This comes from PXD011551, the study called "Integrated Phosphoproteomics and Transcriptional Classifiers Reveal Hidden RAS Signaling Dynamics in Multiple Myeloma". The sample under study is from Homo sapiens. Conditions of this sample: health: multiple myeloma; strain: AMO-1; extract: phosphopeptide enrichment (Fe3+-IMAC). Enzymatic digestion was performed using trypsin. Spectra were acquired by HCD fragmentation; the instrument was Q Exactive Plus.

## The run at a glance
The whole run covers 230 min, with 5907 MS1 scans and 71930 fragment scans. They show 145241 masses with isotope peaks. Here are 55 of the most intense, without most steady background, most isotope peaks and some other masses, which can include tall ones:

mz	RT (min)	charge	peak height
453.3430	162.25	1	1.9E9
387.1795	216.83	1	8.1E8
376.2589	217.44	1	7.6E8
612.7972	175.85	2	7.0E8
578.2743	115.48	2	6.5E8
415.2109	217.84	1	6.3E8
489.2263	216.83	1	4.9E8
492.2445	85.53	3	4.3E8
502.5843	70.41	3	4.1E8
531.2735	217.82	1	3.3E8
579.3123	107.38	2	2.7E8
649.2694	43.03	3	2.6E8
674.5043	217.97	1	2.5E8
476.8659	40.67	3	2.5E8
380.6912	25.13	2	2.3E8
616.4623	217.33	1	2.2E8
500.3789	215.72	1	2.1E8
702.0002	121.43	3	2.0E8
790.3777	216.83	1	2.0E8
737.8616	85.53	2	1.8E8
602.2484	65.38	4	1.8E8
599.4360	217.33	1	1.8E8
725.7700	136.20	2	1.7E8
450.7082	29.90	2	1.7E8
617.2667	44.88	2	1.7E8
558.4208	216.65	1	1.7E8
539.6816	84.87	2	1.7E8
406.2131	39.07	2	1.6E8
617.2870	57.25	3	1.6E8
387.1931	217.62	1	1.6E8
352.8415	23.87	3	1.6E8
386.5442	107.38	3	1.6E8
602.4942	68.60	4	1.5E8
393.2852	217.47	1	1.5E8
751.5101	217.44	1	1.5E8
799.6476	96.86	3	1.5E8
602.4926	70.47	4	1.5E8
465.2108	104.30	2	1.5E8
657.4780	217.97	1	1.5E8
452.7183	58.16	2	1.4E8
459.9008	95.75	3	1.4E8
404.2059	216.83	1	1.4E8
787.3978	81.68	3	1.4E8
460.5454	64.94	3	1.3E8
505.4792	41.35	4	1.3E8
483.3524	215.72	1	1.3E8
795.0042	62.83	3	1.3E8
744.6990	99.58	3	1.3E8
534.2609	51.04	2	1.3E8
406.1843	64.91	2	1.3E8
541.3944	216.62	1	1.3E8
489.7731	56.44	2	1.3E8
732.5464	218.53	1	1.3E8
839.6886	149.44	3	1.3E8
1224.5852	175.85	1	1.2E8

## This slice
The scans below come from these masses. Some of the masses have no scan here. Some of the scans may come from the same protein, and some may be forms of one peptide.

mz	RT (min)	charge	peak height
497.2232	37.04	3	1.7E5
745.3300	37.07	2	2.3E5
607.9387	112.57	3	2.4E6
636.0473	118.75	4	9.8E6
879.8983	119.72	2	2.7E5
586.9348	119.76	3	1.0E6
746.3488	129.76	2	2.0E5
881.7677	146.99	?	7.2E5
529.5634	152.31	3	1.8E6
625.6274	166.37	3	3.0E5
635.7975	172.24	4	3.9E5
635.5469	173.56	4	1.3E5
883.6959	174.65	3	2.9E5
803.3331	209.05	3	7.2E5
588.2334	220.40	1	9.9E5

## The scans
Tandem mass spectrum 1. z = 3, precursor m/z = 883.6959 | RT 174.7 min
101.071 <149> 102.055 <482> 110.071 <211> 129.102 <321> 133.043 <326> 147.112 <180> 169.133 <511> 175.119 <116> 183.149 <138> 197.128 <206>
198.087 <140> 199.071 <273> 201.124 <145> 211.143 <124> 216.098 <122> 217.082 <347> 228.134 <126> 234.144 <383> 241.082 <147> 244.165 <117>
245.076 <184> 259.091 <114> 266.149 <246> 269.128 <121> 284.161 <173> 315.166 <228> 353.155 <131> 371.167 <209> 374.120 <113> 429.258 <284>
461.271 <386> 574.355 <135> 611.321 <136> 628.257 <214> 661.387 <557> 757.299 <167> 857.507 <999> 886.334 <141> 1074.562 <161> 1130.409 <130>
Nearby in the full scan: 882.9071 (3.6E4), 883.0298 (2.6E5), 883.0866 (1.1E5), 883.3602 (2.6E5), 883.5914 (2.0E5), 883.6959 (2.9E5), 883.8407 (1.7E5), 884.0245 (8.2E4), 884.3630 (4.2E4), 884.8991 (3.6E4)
Interpretation: SDIS[+79.9663]DQEEDEESEGC[+57.0215]PVSINLSK picked at isotope +2
Match confidence: weak
Other possibilities: S[+79.9663]DISDQEEDEESEGC[+57.0215]PVSINLSK picked at isotope +2 (weak)
These differ only in where the modification sits.
Peak assignments (top candidate):
101.071 <149>[Imm-Q] 102.055 <482>[Imm-E] 110.071 <211>[unassigned] 129.102 <321>[y1-H2O] 133.043 <326>[Imm-C(cam)] 147.112 <180>[y1] 169.133 <511>[unassigned] 175.119 <116>[unassigned] 183.149 <138>[unassigned] 197.128 <206>[unassigned]
198.087 <140>[unassigned] 199.071 <273>[unassigned] 201.124 <145>[unassigned] 211.143 <124>[unassigned] 216.098 <122>[unassigned] 217.082 <347>[unassigned] 228.134 <126>[unassigned] 234.144 <383>[y2] 241.082 <147>[unassigned] 244.165 <117>[unassigned]
245.076 <184>[unassigned] 259.091 <114>[unassigned] 266.149 <246>[internal-PVS-H2O] 269.128 <121>[unassigned] 284.161 <173>[internal-PVS] 315.166 <228>[internal-SIN] 353.155 <131>[unassigned] 371.167 <209>[unassigned] 374.120 <113>[internal-EED] 429.258 <284>[y8²⁺]
461.271 <386>[y4] 574.355 <135>[y5] 611.321 <136>[unassigned] 628.257 <214>[b6-H3PO4] 661.387 <557>[y6] 757.299 <167>[b7-H3PO4] 857.507 <999>[y8] 886.334 <141>[b8-H3PO4] 1074.562 <161>[y10] 1130.409 <130>[b10-H3PO4]

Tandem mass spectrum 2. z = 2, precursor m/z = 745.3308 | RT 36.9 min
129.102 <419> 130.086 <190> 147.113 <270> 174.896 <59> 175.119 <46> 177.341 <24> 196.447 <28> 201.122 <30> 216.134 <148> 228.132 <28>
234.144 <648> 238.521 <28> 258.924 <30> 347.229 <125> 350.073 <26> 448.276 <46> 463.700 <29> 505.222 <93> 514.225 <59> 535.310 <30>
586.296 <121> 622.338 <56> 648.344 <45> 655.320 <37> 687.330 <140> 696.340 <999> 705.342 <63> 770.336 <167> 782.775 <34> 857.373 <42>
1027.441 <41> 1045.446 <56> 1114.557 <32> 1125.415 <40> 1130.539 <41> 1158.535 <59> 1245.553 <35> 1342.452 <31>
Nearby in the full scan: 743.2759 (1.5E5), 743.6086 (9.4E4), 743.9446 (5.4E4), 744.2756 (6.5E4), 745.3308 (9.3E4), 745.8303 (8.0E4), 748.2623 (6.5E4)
Interpretation: LNRSDS[+79.9663]DSSTLSK
Match confidence: strong
Peak assignments:
129.102 <419>[y1-H2O] 130.086 <190>[y1-NH3] 147.113 <270>[y1] 174.896 <59>[unassigned] 175.119 <46>[unassigned] 177.341 <24>[unassigned] 196.447 <28>[unassigned] 201.122 <30>[internal-LS] 216.134 <148>[y2-H2O] 228.132 <28>[b2]
234.144 <648>[y2] 238.521 <28>[unassigned] 258.924 <30>[unassigned] 347.229 <125>[y3] 350.073 <26>[unassigned] 448.276 <46>[y4] 463.700 <29>[unassigned] 505.222 <93>[unassigned] 514.225 <59>[unassigned] 535.310 <30>[y5]
586.296 <121>[b5] 622.338 <56>[y6] 648.344 <45>[unassigned] 655.320 <37>[b6-H3PO4] 687.330 <140>[unassigned] 696.340 <999>[precursor-H3PO4²⁺] 705.342 <63>[unassigned] 770.336 <167>[b7-H3PO4] 782.775 <34>[unassigned] 857.373 <42>[b8-H3PO4]
1027.441 <41>[unassigned] 1045.446 <56>[b10-H3PO4] 1114.557 <32>[unassigned] 1125.415 <40>[b10-H2O] 1130.539 <41>[unassigned] 1158.535 <59>[b11-H3PO4] 1245.553 <35>[b12-H3PO4] 1342.452 <31>[unassigned]

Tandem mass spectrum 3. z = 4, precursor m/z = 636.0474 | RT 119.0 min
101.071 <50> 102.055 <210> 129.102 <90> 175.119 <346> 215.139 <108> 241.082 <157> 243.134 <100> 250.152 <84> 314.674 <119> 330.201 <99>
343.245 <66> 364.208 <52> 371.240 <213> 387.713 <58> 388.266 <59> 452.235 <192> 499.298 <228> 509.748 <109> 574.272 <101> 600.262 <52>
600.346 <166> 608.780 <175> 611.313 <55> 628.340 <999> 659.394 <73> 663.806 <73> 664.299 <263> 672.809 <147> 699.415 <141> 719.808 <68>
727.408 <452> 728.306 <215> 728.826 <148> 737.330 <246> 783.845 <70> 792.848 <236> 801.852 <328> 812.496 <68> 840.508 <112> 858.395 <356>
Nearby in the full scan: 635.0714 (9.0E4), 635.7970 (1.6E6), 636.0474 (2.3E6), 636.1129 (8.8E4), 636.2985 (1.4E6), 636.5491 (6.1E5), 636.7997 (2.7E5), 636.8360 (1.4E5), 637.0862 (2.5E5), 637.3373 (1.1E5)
Interpretation: no confident match

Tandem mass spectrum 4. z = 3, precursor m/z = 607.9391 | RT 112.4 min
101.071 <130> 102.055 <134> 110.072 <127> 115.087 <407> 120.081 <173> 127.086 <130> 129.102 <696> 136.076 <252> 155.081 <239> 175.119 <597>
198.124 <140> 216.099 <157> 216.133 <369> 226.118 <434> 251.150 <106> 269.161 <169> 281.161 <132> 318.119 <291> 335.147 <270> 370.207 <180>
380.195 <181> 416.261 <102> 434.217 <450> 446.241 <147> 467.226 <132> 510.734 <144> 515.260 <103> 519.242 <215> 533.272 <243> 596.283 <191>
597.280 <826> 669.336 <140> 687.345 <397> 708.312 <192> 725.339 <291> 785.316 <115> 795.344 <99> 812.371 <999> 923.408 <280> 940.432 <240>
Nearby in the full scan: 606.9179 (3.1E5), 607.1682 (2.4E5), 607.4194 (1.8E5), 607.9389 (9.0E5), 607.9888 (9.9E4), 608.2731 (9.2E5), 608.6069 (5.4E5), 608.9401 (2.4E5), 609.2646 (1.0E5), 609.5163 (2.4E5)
Interpretation: SKTFS[+79.9663]PGPQSQYVC[+57.0215]R
Match confidence: moderate
Other possibilities: S[+79.9663]KTFSPGPQSQYVC[+57.0215]R (very weak); SKT[+79.9663]FSPGPQSQYVC[+57.0215]R (very weak)
These differ only in where the modification sits.
Peak assignments (top candidate):
101.071 <130>[Imm-Q] 102.055 <134>[unassigned] 110.072 <127>[unassigned] 115.087 <407>[unassigned] 120.081 <173>[Imm-F] 127.086 <130>[internal-PG-CO] 129.102 <696>[unassigned] 136.076 <252>[Imm-Y] 155.081 <239>[internal-PG] 175.119 <597>[y1]
198.124 <140>[b2-H2O] 216.099 <157>[internal-QS] 216.133 <369>[b2] 226.118 <434>[internal-PQ] 251.150 <106>[unassigned] 269.161 <169>[unassigned] 281.161 <132>[unassigned] 318.119 <291>[y2-NH3] 335.147 <270>[y2] 370.207 <180>[unassigned]
380.195 <181>[internal-PGPQ] 416.261 <102>[unassigned] 434.217 <450>[y3] 446.241 <147>[b4-H2O] 467.226 <132>[internal-PGPQS] 510.734 <144>[y8-NH3²⁺] 515.260 <103>[unassigned] 519.242 <215>[y8²⁺] 533.272 <243>[b5-H3PO4] 596.283 <191>[y10²⁺]
597.280 <826>[y4] 669.336 <140>[unassigned] 687.345 <397>[b7-H3PO4] 708.312 <192>[y5-NH3] 725.339 <291>[y5] 785.316 <115>[b7] 795.344 <99>[y6-NH3] 812.371 <999>[y6] 923.408 <280>[y7-NH3] 940.432 <240>[y7]

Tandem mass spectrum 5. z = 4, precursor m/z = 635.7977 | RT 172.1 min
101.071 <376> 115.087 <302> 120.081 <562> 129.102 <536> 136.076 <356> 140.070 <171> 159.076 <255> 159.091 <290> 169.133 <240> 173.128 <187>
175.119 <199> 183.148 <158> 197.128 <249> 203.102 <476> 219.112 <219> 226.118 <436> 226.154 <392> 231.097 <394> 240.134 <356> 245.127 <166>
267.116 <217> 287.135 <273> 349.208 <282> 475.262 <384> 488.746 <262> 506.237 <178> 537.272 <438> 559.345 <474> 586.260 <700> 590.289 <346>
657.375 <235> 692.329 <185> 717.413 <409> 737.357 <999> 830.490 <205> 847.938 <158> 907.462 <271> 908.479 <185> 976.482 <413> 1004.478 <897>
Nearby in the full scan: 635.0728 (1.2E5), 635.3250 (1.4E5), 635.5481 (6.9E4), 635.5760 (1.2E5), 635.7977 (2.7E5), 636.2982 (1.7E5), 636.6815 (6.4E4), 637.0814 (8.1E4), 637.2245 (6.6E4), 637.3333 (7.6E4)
Interpretation: TEYMAFPKPFES[+79.9663]SSSIGAEKPR picked at isotope +1
Match confidence: very weak
Other possibilities: TEYMAFPKPFESS[+79.9663]SSIGAEKPR picked at isotope +1 (very weak); TEYMAFPKPFESSS[+79.9663]SIGAEKPR picked at isotope +1 (very weak); TEYMAFPKPFESSSS[+79.9663]IGAEKPR picked at isotope +1 (very weak)
These differ only in where the modification sits.
Peak assignments (top candidate):
101.071 <376>[unassigned] 115.087 <302>[unassigned] 120.081 <562>[Imm-F] 129.102 <536>[unassigned] 136.076 <356>[Imm-Y] 140.070 <171>[unassigned] 159.076 <255>[unassigned] 159.091 <290>[unassigned] 169.133 <240>[unassigned] 173.128 <187>[unassigned]
175.119 <199>[y1] 183.148 <158>[unassigned] 197.128 <249>[unassigned] 203.102 <476>[a2] 219.112 <219>[unassigned] 226.118 <436>[unassigned] 226.154 <392>[unassigned] 231.097 <394>[b2] 240.134 <356>[unassigned] 245.127 <166>[unassigned]
267.116 <217>[unassigned] 287.135 <273>[unassigned] 349.208 <282>[unassigned] 475.262 <384>[unassigned] 488.746 <262>[unassigned] 506.237 <178>[unassigned] 537.272 <438>[unassigned] 559.345 <474>[unassigned] 586.260 <700>[unassigned] 590.289 <346>[unassigned]
657.375 <235>[y6] 692.329 <185>[unassigned] 717.413 <409>[unassigned] 737.357 <999>[y14-H3PO4²⁺] 830.490 <205>[unassigned] 847.938 <158>[unassigned] 907.462 <271>[unassigned] 908.479 <185>[unassigned] 976.482 <413>[unassigned] 1004.478 <897>[unassigned]

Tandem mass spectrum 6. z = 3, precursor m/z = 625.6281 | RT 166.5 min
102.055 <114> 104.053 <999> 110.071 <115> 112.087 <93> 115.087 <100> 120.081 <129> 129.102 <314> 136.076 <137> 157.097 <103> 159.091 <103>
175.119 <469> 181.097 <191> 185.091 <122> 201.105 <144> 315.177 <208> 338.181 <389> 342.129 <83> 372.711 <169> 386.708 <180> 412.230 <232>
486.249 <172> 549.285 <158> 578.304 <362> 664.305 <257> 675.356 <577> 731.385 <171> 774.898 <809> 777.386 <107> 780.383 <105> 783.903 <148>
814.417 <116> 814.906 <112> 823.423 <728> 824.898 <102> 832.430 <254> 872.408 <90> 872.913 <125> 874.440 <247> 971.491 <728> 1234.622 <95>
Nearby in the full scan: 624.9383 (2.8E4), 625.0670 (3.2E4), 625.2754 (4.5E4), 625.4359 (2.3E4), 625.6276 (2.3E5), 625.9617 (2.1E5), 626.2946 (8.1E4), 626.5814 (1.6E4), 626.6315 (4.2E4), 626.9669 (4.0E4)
Interpretation: MPSARPPS[+79.9663]PPLSSWER
Match confidence: very strong
Peak assignments:
102.055 <114>[Imm-E] 104.053 <999>[Imm-M] 110.071 <115>[unassigned] 112.087 <93>[Imm-R-NH3] 115.087 <100>[unassigned] 120.081 <129>[unassigned] 129.102 <314>[unassigned] 136.076 <137>[unassigned] 157.097 <103>[internal-PS-CO] 159.091 <103>[Imm-W]
175.119 <469>[y1] 181.097 <191>[unassigned] 185.091 <122>[internal-PS] 201.105 <144>[a2] 315.177 <208>[internal-SAR] 338.181 <389>[unassigned] 342.129 <83>[unassigned] 372.711 <169>[unassigned] 386.708 <180>[unassigned] 412.230 <232>[internal-PSAR]
486.249 <172>[y8²⁺] 549.285 <158>[unassigned] 578.304 <362>[unassigned] 664.305 <257>[y5] 675.356 <577>[unassigned] 731.385 <171>[y13-H3PO4²⁺] 774.898 <809>[y14-H3PO4²⁺] 777.386 <107>[y6] 780.383 <105>[unassigned] 783.903 <148>[unassigned]
814.417 <116>[unassigned] 814.906 <112>[unassigned] 823.423 <728>[y15-H3PO4²⁺] 824.898 <102>[unassigned] 832.430 <254>[unassigned] 872.408 <90>[y15²⁺] 872.913 <125>[y15²⁺ 13C] 874.440 <247>[y7] 971.491 <728>[y8] 1234.622 <95>[y11-H3PO4]

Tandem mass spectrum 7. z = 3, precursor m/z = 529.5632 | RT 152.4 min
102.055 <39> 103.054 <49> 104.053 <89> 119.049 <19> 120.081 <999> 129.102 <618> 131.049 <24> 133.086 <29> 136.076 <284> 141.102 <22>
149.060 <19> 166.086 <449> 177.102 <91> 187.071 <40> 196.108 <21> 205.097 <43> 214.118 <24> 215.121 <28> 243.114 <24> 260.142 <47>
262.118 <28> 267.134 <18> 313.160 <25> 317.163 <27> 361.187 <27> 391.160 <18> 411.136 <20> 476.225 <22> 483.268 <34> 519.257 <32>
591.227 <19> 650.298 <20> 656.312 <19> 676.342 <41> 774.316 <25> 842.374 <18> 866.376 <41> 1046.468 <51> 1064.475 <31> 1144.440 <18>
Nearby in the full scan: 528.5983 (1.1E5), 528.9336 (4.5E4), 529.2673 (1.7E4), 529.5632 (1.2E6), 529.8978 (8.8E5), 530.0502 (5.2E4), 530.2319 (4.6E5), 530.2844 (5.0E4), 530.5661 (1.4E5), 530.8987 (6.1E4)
Interpretation: MKGFGEYSRS[+79.9663]PTF
Match confidence: strong
Other possibilities: MKGFGEYS[+79.9663]RSPTF (very weak)
These differ only in where the modification sits.
Peak assignments (top candidate):
102.055 <39>[Imm-E] 103.054 <49>[unassigned] 104.053 <89>[Imm-M] 119.049 <19>[unassigned] 120.081 <999>[Imm-F] 129.102 <618>[unassigned] 131.049 <24>[unassigned] 133.086 <29>[unassigned] 136.076 <284>[Imm-Y] 141.102 <22>[unassigned]
149.060 <19>[unassigned] 166.086 <449>[y1] 177.102 <91>[internal-GF-CO] 187.071 <40>[internal-GE] 196.108 <21>[unassigned] 205.097 <43>[internal-GF] 214.118 <24>[unassigned] 215.121 <28>[unassigned] 243.114 <24>[b2-NH3] 260.142 <47>[b2]
262.118 <28>[internal-GFG] 267.134 <18>[y2] 313.160 <25>[unassigned] 317.163 <27>[b3] 361.187 <27>[unassigned] 391.160 <18>[internal-GFGE] 411.136 <20>[internal-SRS[+79.9663]] 476.225 <22>[unassigned] 483.268 <34>[unassigned] 519.257 <32>[unassigned]
591.227 <19>[unassigned] 650.298 <20>[b6] 656.312 <19>[unassigned] 676.342 <41>[y6-H3PO4] 774.316 <25>[y6] 842.374 <18>[unassigned] 866.376 <41>[unassigned] 1046.468 <51>[unassigned] 1064.475 <31>[unassigned] 1144.440 <18>[unassigned]

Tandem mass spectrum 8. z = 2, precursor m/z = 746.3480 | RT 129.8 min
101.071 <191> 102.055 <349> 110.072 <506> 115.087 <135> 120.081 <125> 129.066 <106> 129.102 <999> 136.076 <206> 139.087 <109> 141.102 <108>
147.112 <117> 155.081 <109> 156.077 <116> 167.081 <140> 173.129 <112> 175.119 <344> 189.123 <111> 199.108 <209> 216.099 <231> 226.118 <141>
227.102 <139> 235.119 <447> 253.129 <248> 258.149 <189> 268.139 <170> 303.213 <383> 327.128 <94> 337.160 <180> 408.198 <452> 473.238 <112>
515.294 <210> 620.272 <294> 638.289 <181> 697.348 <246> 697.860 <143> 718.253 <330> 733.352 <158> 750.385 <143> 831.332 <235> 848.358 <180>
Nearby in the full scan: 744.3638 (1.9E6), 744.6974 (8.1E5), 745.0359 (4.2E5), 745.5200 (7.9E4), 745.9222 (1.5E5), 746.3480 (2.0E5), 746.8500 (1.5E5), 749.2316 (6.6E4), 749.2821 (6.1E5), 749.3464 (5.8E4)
Interpretation: [-17.0265]-QRS[+79.9663]APDLKESGAAV
Match confidence: strong
Peak assignments:
101.071 <191>[Imm-Q] 102.055 <349>[Imm-E] 110.072 <506>[unassigned] 115.087 <135>[unassigned] 120.081 <125>[unassigned] 129.066 <106>[unassigned] 129.102 <999>[unassigned] 136.076 <206>[unassigned] 139.087 <109>[unassigned] 141.102 <108>[unassigned]
147.112 <117>[unassigned] 155.081 <109>[unassigned] 156.077 <116>[unassigned] 167.081 <140>[unassigned] 173.129 <112>[unassigned] 175.119 <344>[unassigned] 189.123 <111>[y2] 199.108 <209>[unassigned] 216.099 <231>[internal-SGA] 226.118 <141>[unassigned]
227.102 <139>[unassigned] 235.119 <447>[unassigned] 253.129 <248>[unassigned] 258.149 <189>[unassigned] 268.139 <170>[b2] 303.213 <383>[unassigned] 327.128 <94>[unassigned] 337.160 <180>[b3-H3PO4] 408.198 <452>[b4-H3PO4] 473.238 <112>[unassigned]
515.294 <210>[unassigned] 620.272 <294>[b6-H3PO4] 638.289 <181>[unassigned] 697.348 <246>[precursor-H3PO4²⁺] 697.860 <143>[unassigned] 718.253 <330>[b6] 733.352 <158>[b7-H3PO4] 750.385 <143>[unassigned] 831.332 <235>[b7] 848.358 <180>[unassigned]

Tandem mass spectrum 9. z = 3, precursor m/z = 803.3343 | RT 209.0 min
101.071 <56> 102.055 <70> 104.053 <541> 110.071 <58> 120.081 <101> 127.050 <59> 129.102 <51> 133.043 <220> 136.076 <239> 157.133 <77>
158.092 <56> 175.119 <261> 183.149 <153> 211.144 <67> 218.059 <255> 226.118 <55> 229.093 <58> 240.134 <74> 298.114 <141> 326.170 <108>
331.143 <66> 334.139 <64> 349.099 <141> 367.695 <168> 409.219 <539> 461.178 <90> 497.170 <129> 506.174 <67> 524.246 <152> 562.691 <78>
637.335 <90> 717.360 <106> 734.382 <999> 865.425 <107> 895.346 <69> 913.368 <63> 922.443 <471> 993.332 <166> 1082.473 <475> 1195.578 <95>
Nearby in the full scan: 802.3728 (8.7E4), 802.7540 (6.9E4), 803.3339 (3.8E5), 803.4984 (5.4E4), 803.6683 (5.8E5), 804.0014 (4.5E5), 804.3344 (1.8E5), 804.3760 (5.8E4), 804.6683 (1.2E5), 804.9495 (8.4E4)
Interpretation: NNS[+79.9663]YTSYTMAIC[+57.0215]GMPLDSFR
Match confidence: moderate
Other possibilities: NNSYTS[+79.9663]YTMAIC[+57.0215]GMPLDSFR (very weak); NNSYT[+79.9663]SYTMAIC[+57.0215]GMPLDSFR (very weak)
These differ only in where the modification sits.
Peak assignments (top candidate):
101.071 <56>[unassigned] 102.055 <70>[unassigned] 104.053 <541>[Imm-M] 110.071 <58>[unassigned] 120.081 <101>[Imm-F] 127.050 <59>[unassigned] 129.102 <51>[unassigned] 133.043 <220>[Imm-C(cam)] 136.076 <239>[Imm-Y] 157.133 <77>[unassigned]
158.092 <56>[y1-NH3] 175.119 <261>[y1] 183.149 <153>[internal-PL-CO] 211.144 <67>[internal-PL] 218.059 <255>[internal-C[+57.0215]G] 226.118 <55>[unassigned] 229.093 <58>[b2] 240.134 <74>[unassigned] 298.114 <141>[b3-H3PO4] 326.170 <108>[internal-PLD]
331.143 <66>[internal-IC[+57.0215]G] 334.139 <64>[unassigned] 349.099 <141>[internal-C[+57.0215]GM] 367.695 <168>[y6²⁺] 409.219 <539>[y3] 461.178 <90>[b4-H3PO4] 497.170 <129>[unassigned] 506.174 <67>[unassigned] 524.246 <152>[y4] 562.691 <78>[unassigned]
637.335 <90>[y5] 717.360 <106>[y6-NH3] 734.382 <999>[y6] 865.425 <107>[y7] 895.346 <69>[unassigned] 913.368 <63>[b8-H3PO4] 922.443 <471>[y8] 993.332 <166>[b8-H2O] 1082.473 <475>[y9] 1195.578 <95>[unassigned]

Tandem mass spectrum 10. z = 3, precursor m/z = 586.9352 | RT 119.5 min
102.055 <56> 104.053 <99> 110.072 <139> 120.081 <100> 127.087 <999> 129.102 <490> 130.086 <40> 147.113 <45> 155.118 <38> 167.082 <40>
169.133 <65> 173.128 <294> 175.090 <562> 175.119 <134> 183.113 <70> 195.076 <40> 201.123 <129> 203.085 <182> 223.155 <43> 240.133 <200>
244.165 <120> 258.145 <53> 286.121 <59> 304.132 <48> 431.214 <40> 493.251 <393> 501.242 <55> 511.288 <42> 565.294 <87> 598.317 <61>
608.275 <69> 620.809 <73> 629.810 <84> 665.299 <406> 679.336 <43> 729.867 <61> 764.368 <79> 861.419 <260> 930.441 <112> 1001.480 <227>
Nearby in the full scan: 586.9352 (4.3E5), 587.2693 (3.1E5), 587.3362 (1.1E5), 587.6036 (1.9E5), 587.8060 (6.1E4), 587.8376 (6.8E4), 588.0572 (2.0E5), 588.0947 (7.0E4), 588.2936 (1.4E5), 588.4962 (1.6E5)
Interpretation: AMTVEKAS[+79.9663]PVGDGNFR
Match confidence: very strong
Peak assignments:
102.055 <56>[Imm-E] 104.053 <99>[Imm-M] 110.072 <139>[unassigned] 120.081 <100>[Imm-F] 127.087 <999>[unassigned] 129.102 <490>[unassigned] 130.086 <40>[unassigned] 147.113 <45>[unassigned] 155.118 <38>[unassigned] 167.082 <40>[unassigned]
169.133 <65>[unassigned] 173.128 <294>[internal-TV-CO] 175.090 <562>[a2] 175.119 <134>[y1] 183.113 <70>[internal-TV-H2O] 195.076 <40>[unassigned] 201.123 <129>[internal-TV] 203.085 <182>[b2] 223.155 <43>[unassigned] 240.133 <200>[internal-EK-H2O]
244.165 <120>[unassigned] 258.145 <53>[internal-EK] 286.121 <59>[b3-H2O] 304.132 <48>[b3] 431.214 <40>[y8²⁺] 493.251 <393>[y4] 501.242 <55>[y10-H3PO4²⁺] 511.288 <42>[unassigned] 565.294 <87>[y11-H3PO4²⁺] 598.317 <61>[unassigned]
608.275 <69>[y5] 620.809 <73>[unassigned] 629.810 <84>[y12-H3PO4²⁺] 665.299 <406>[y6] 679.336 <43>[unassigned] 729.867 <61>[y14-H3PO4²⁺] 764.368 <79>[y7] 861.419 <260>[y8] 930.441 <112>[y9-H3PO4] 1001.480 <227>[y10-H3PO4]

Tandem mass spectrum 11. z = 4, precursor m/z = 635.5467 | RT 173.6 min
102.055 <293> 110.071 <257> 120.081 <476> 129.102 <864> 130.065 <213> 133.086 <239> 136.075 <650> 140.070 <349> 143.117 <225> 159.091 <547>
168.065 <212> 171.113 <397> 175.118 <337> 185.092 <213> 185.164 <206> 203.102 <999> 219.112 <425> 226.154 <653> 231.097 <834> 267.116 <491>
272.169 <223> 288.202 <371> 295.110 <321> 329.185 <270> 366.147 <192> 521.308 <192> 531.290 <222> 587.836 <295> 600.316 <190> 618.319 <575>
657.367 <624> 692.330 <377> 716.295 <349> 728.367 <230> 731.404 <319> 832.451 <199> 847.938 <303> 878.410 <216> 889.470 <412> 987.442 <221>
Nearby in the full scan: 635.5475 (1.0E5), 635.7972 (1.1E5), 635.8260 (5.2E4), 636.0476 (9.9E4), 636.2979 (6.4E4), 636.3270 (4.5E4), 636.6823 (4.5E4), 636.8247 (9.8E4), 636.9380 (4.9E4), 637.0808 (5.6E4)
Interpretation: TEYMAFPKPFES[+79.9663]SSSIGAEKPR
Match confidence: very weak
Other possibilities: TEYMAFPKPFESS[+79.9663]SSIGAEKPR (very weak); TEY[+79.9663]MAFPKPFESSSSIGAEKPR (very weak); TEYMAFPKPFESSS[+79.9663]SIGAEKPR (very weak)
These differ only in where the modification sits.
Peak assignments (top candidate):
102.055 <293>[Imm-E] 110.071 <257>[unassigned] 120.081 <476>[Imm-F] 129.102 <864>[unassigned] 130.065 <213>[unassigned] 133.086 <239>[unassigned] 136.075 <650>[Imm-Y] 140.070 <349>[unassigned] 143.117 <225>[unassigned] 159.091 <547>[unassigned]
168.065 <212>[unassigned] 171.113 <397>[unassigned] 175.118 <337>[y1] 185.092 <213>[unassigned] 185.164 <206>[unassigned] 203.102 <999>[a2] 219.112 <425>[unassigned] 226.154 <653>[unassigned] 231.097 <834>[b2] 267.116 <491>[unassigned]
272.169 <223>[y2] 288.202 <371>[unassigned] 295.110 <321>[unassigned] 329.185 <270>[y6²⁺] 366.147 <192>[internal-YMA] 521.308 <192>[unassigned] 531.290 <222>[unassigned] 587.836 <295>[unassigned] 600.316 <190>[unassigned] 618.319 <575>[unassigned]
657.367 <624>[y6] 692.330 <377>[unassigned] 716.295 <349>[unassigned] 728.367 <230>[unassigned] 731.404 <319>[unassigned] 832.451 <199>[unassigned] 847.938 <303>[unassigned] 878.410 <216>[unassigned] 889.470 <412>[unassigned] 987.442 <221>[unassigned]

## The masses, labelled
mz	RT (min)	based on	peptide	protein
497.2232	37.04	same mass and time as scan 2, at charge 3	LNRSDS[+79.9663]DSSTLSK	WWC1
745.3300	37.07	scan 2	LNRSDS[+79.9663]DSSTLSK	WWC1
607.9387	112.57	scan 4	SKTFS[+79.9663]PGPQSQYVC[+57.0215]R (site uncertain)	WWC1
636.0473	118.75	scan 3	unknown	-
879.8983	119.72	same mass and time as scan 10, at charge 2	AMTVEKAS[+79.9663]PVGDGNFR	C2CD5
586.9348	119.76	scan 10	AMTVEKAS[+79.9663]PVGDGNFR	C2CD5
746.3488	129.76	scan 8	[-17.0265]-QRS[+79.9663]APDLKESGAAV	KIF1C
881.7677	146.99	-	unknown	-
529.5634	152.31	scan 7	MKGFGEYSRS[+79.9663]PTF (site uncertain)	ABRAXAS1
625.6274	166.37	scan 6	MPSARPPS[+79.9663]PPLSSWER	KIF1C
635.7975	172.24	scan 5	TEYMAFPKPFES[+79.9663]SSSIGAEKPR picked at isotope +1 (only a guess)	PCM1, if the peptide is right
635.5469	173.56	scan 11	TEYMAFPKPFES[+79.9663]SSSIGAEKPR (only a guess)	PCM1, if the peptide is right
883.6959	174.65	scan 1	SDIS[+79.9663]DQEEDEESEGC[+57.0215]PVSINLSK picked at isotope +2 (site uncertain)	PCM1
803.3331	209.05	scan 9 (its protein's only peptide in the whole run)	NNS[+79.9663]YTSYTMAIC[+57.0215]GMPLDSFR (site uncertain)	SLC20A1 (rests on one peptide)
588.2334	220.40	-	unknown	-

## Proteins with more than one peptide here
- Scans 2 and 4: 2 peptides of Protein KIBRA (WWC1, Q8IX03). These scans cover residues 927-954 of its 1113 residues.
- Scans 6 and 8: 2 peptides of Kinesin-like protein KIF1C (KIF1C, O43896). These scans cover residues 908-923 and 1090-1103 of its 1103 residues.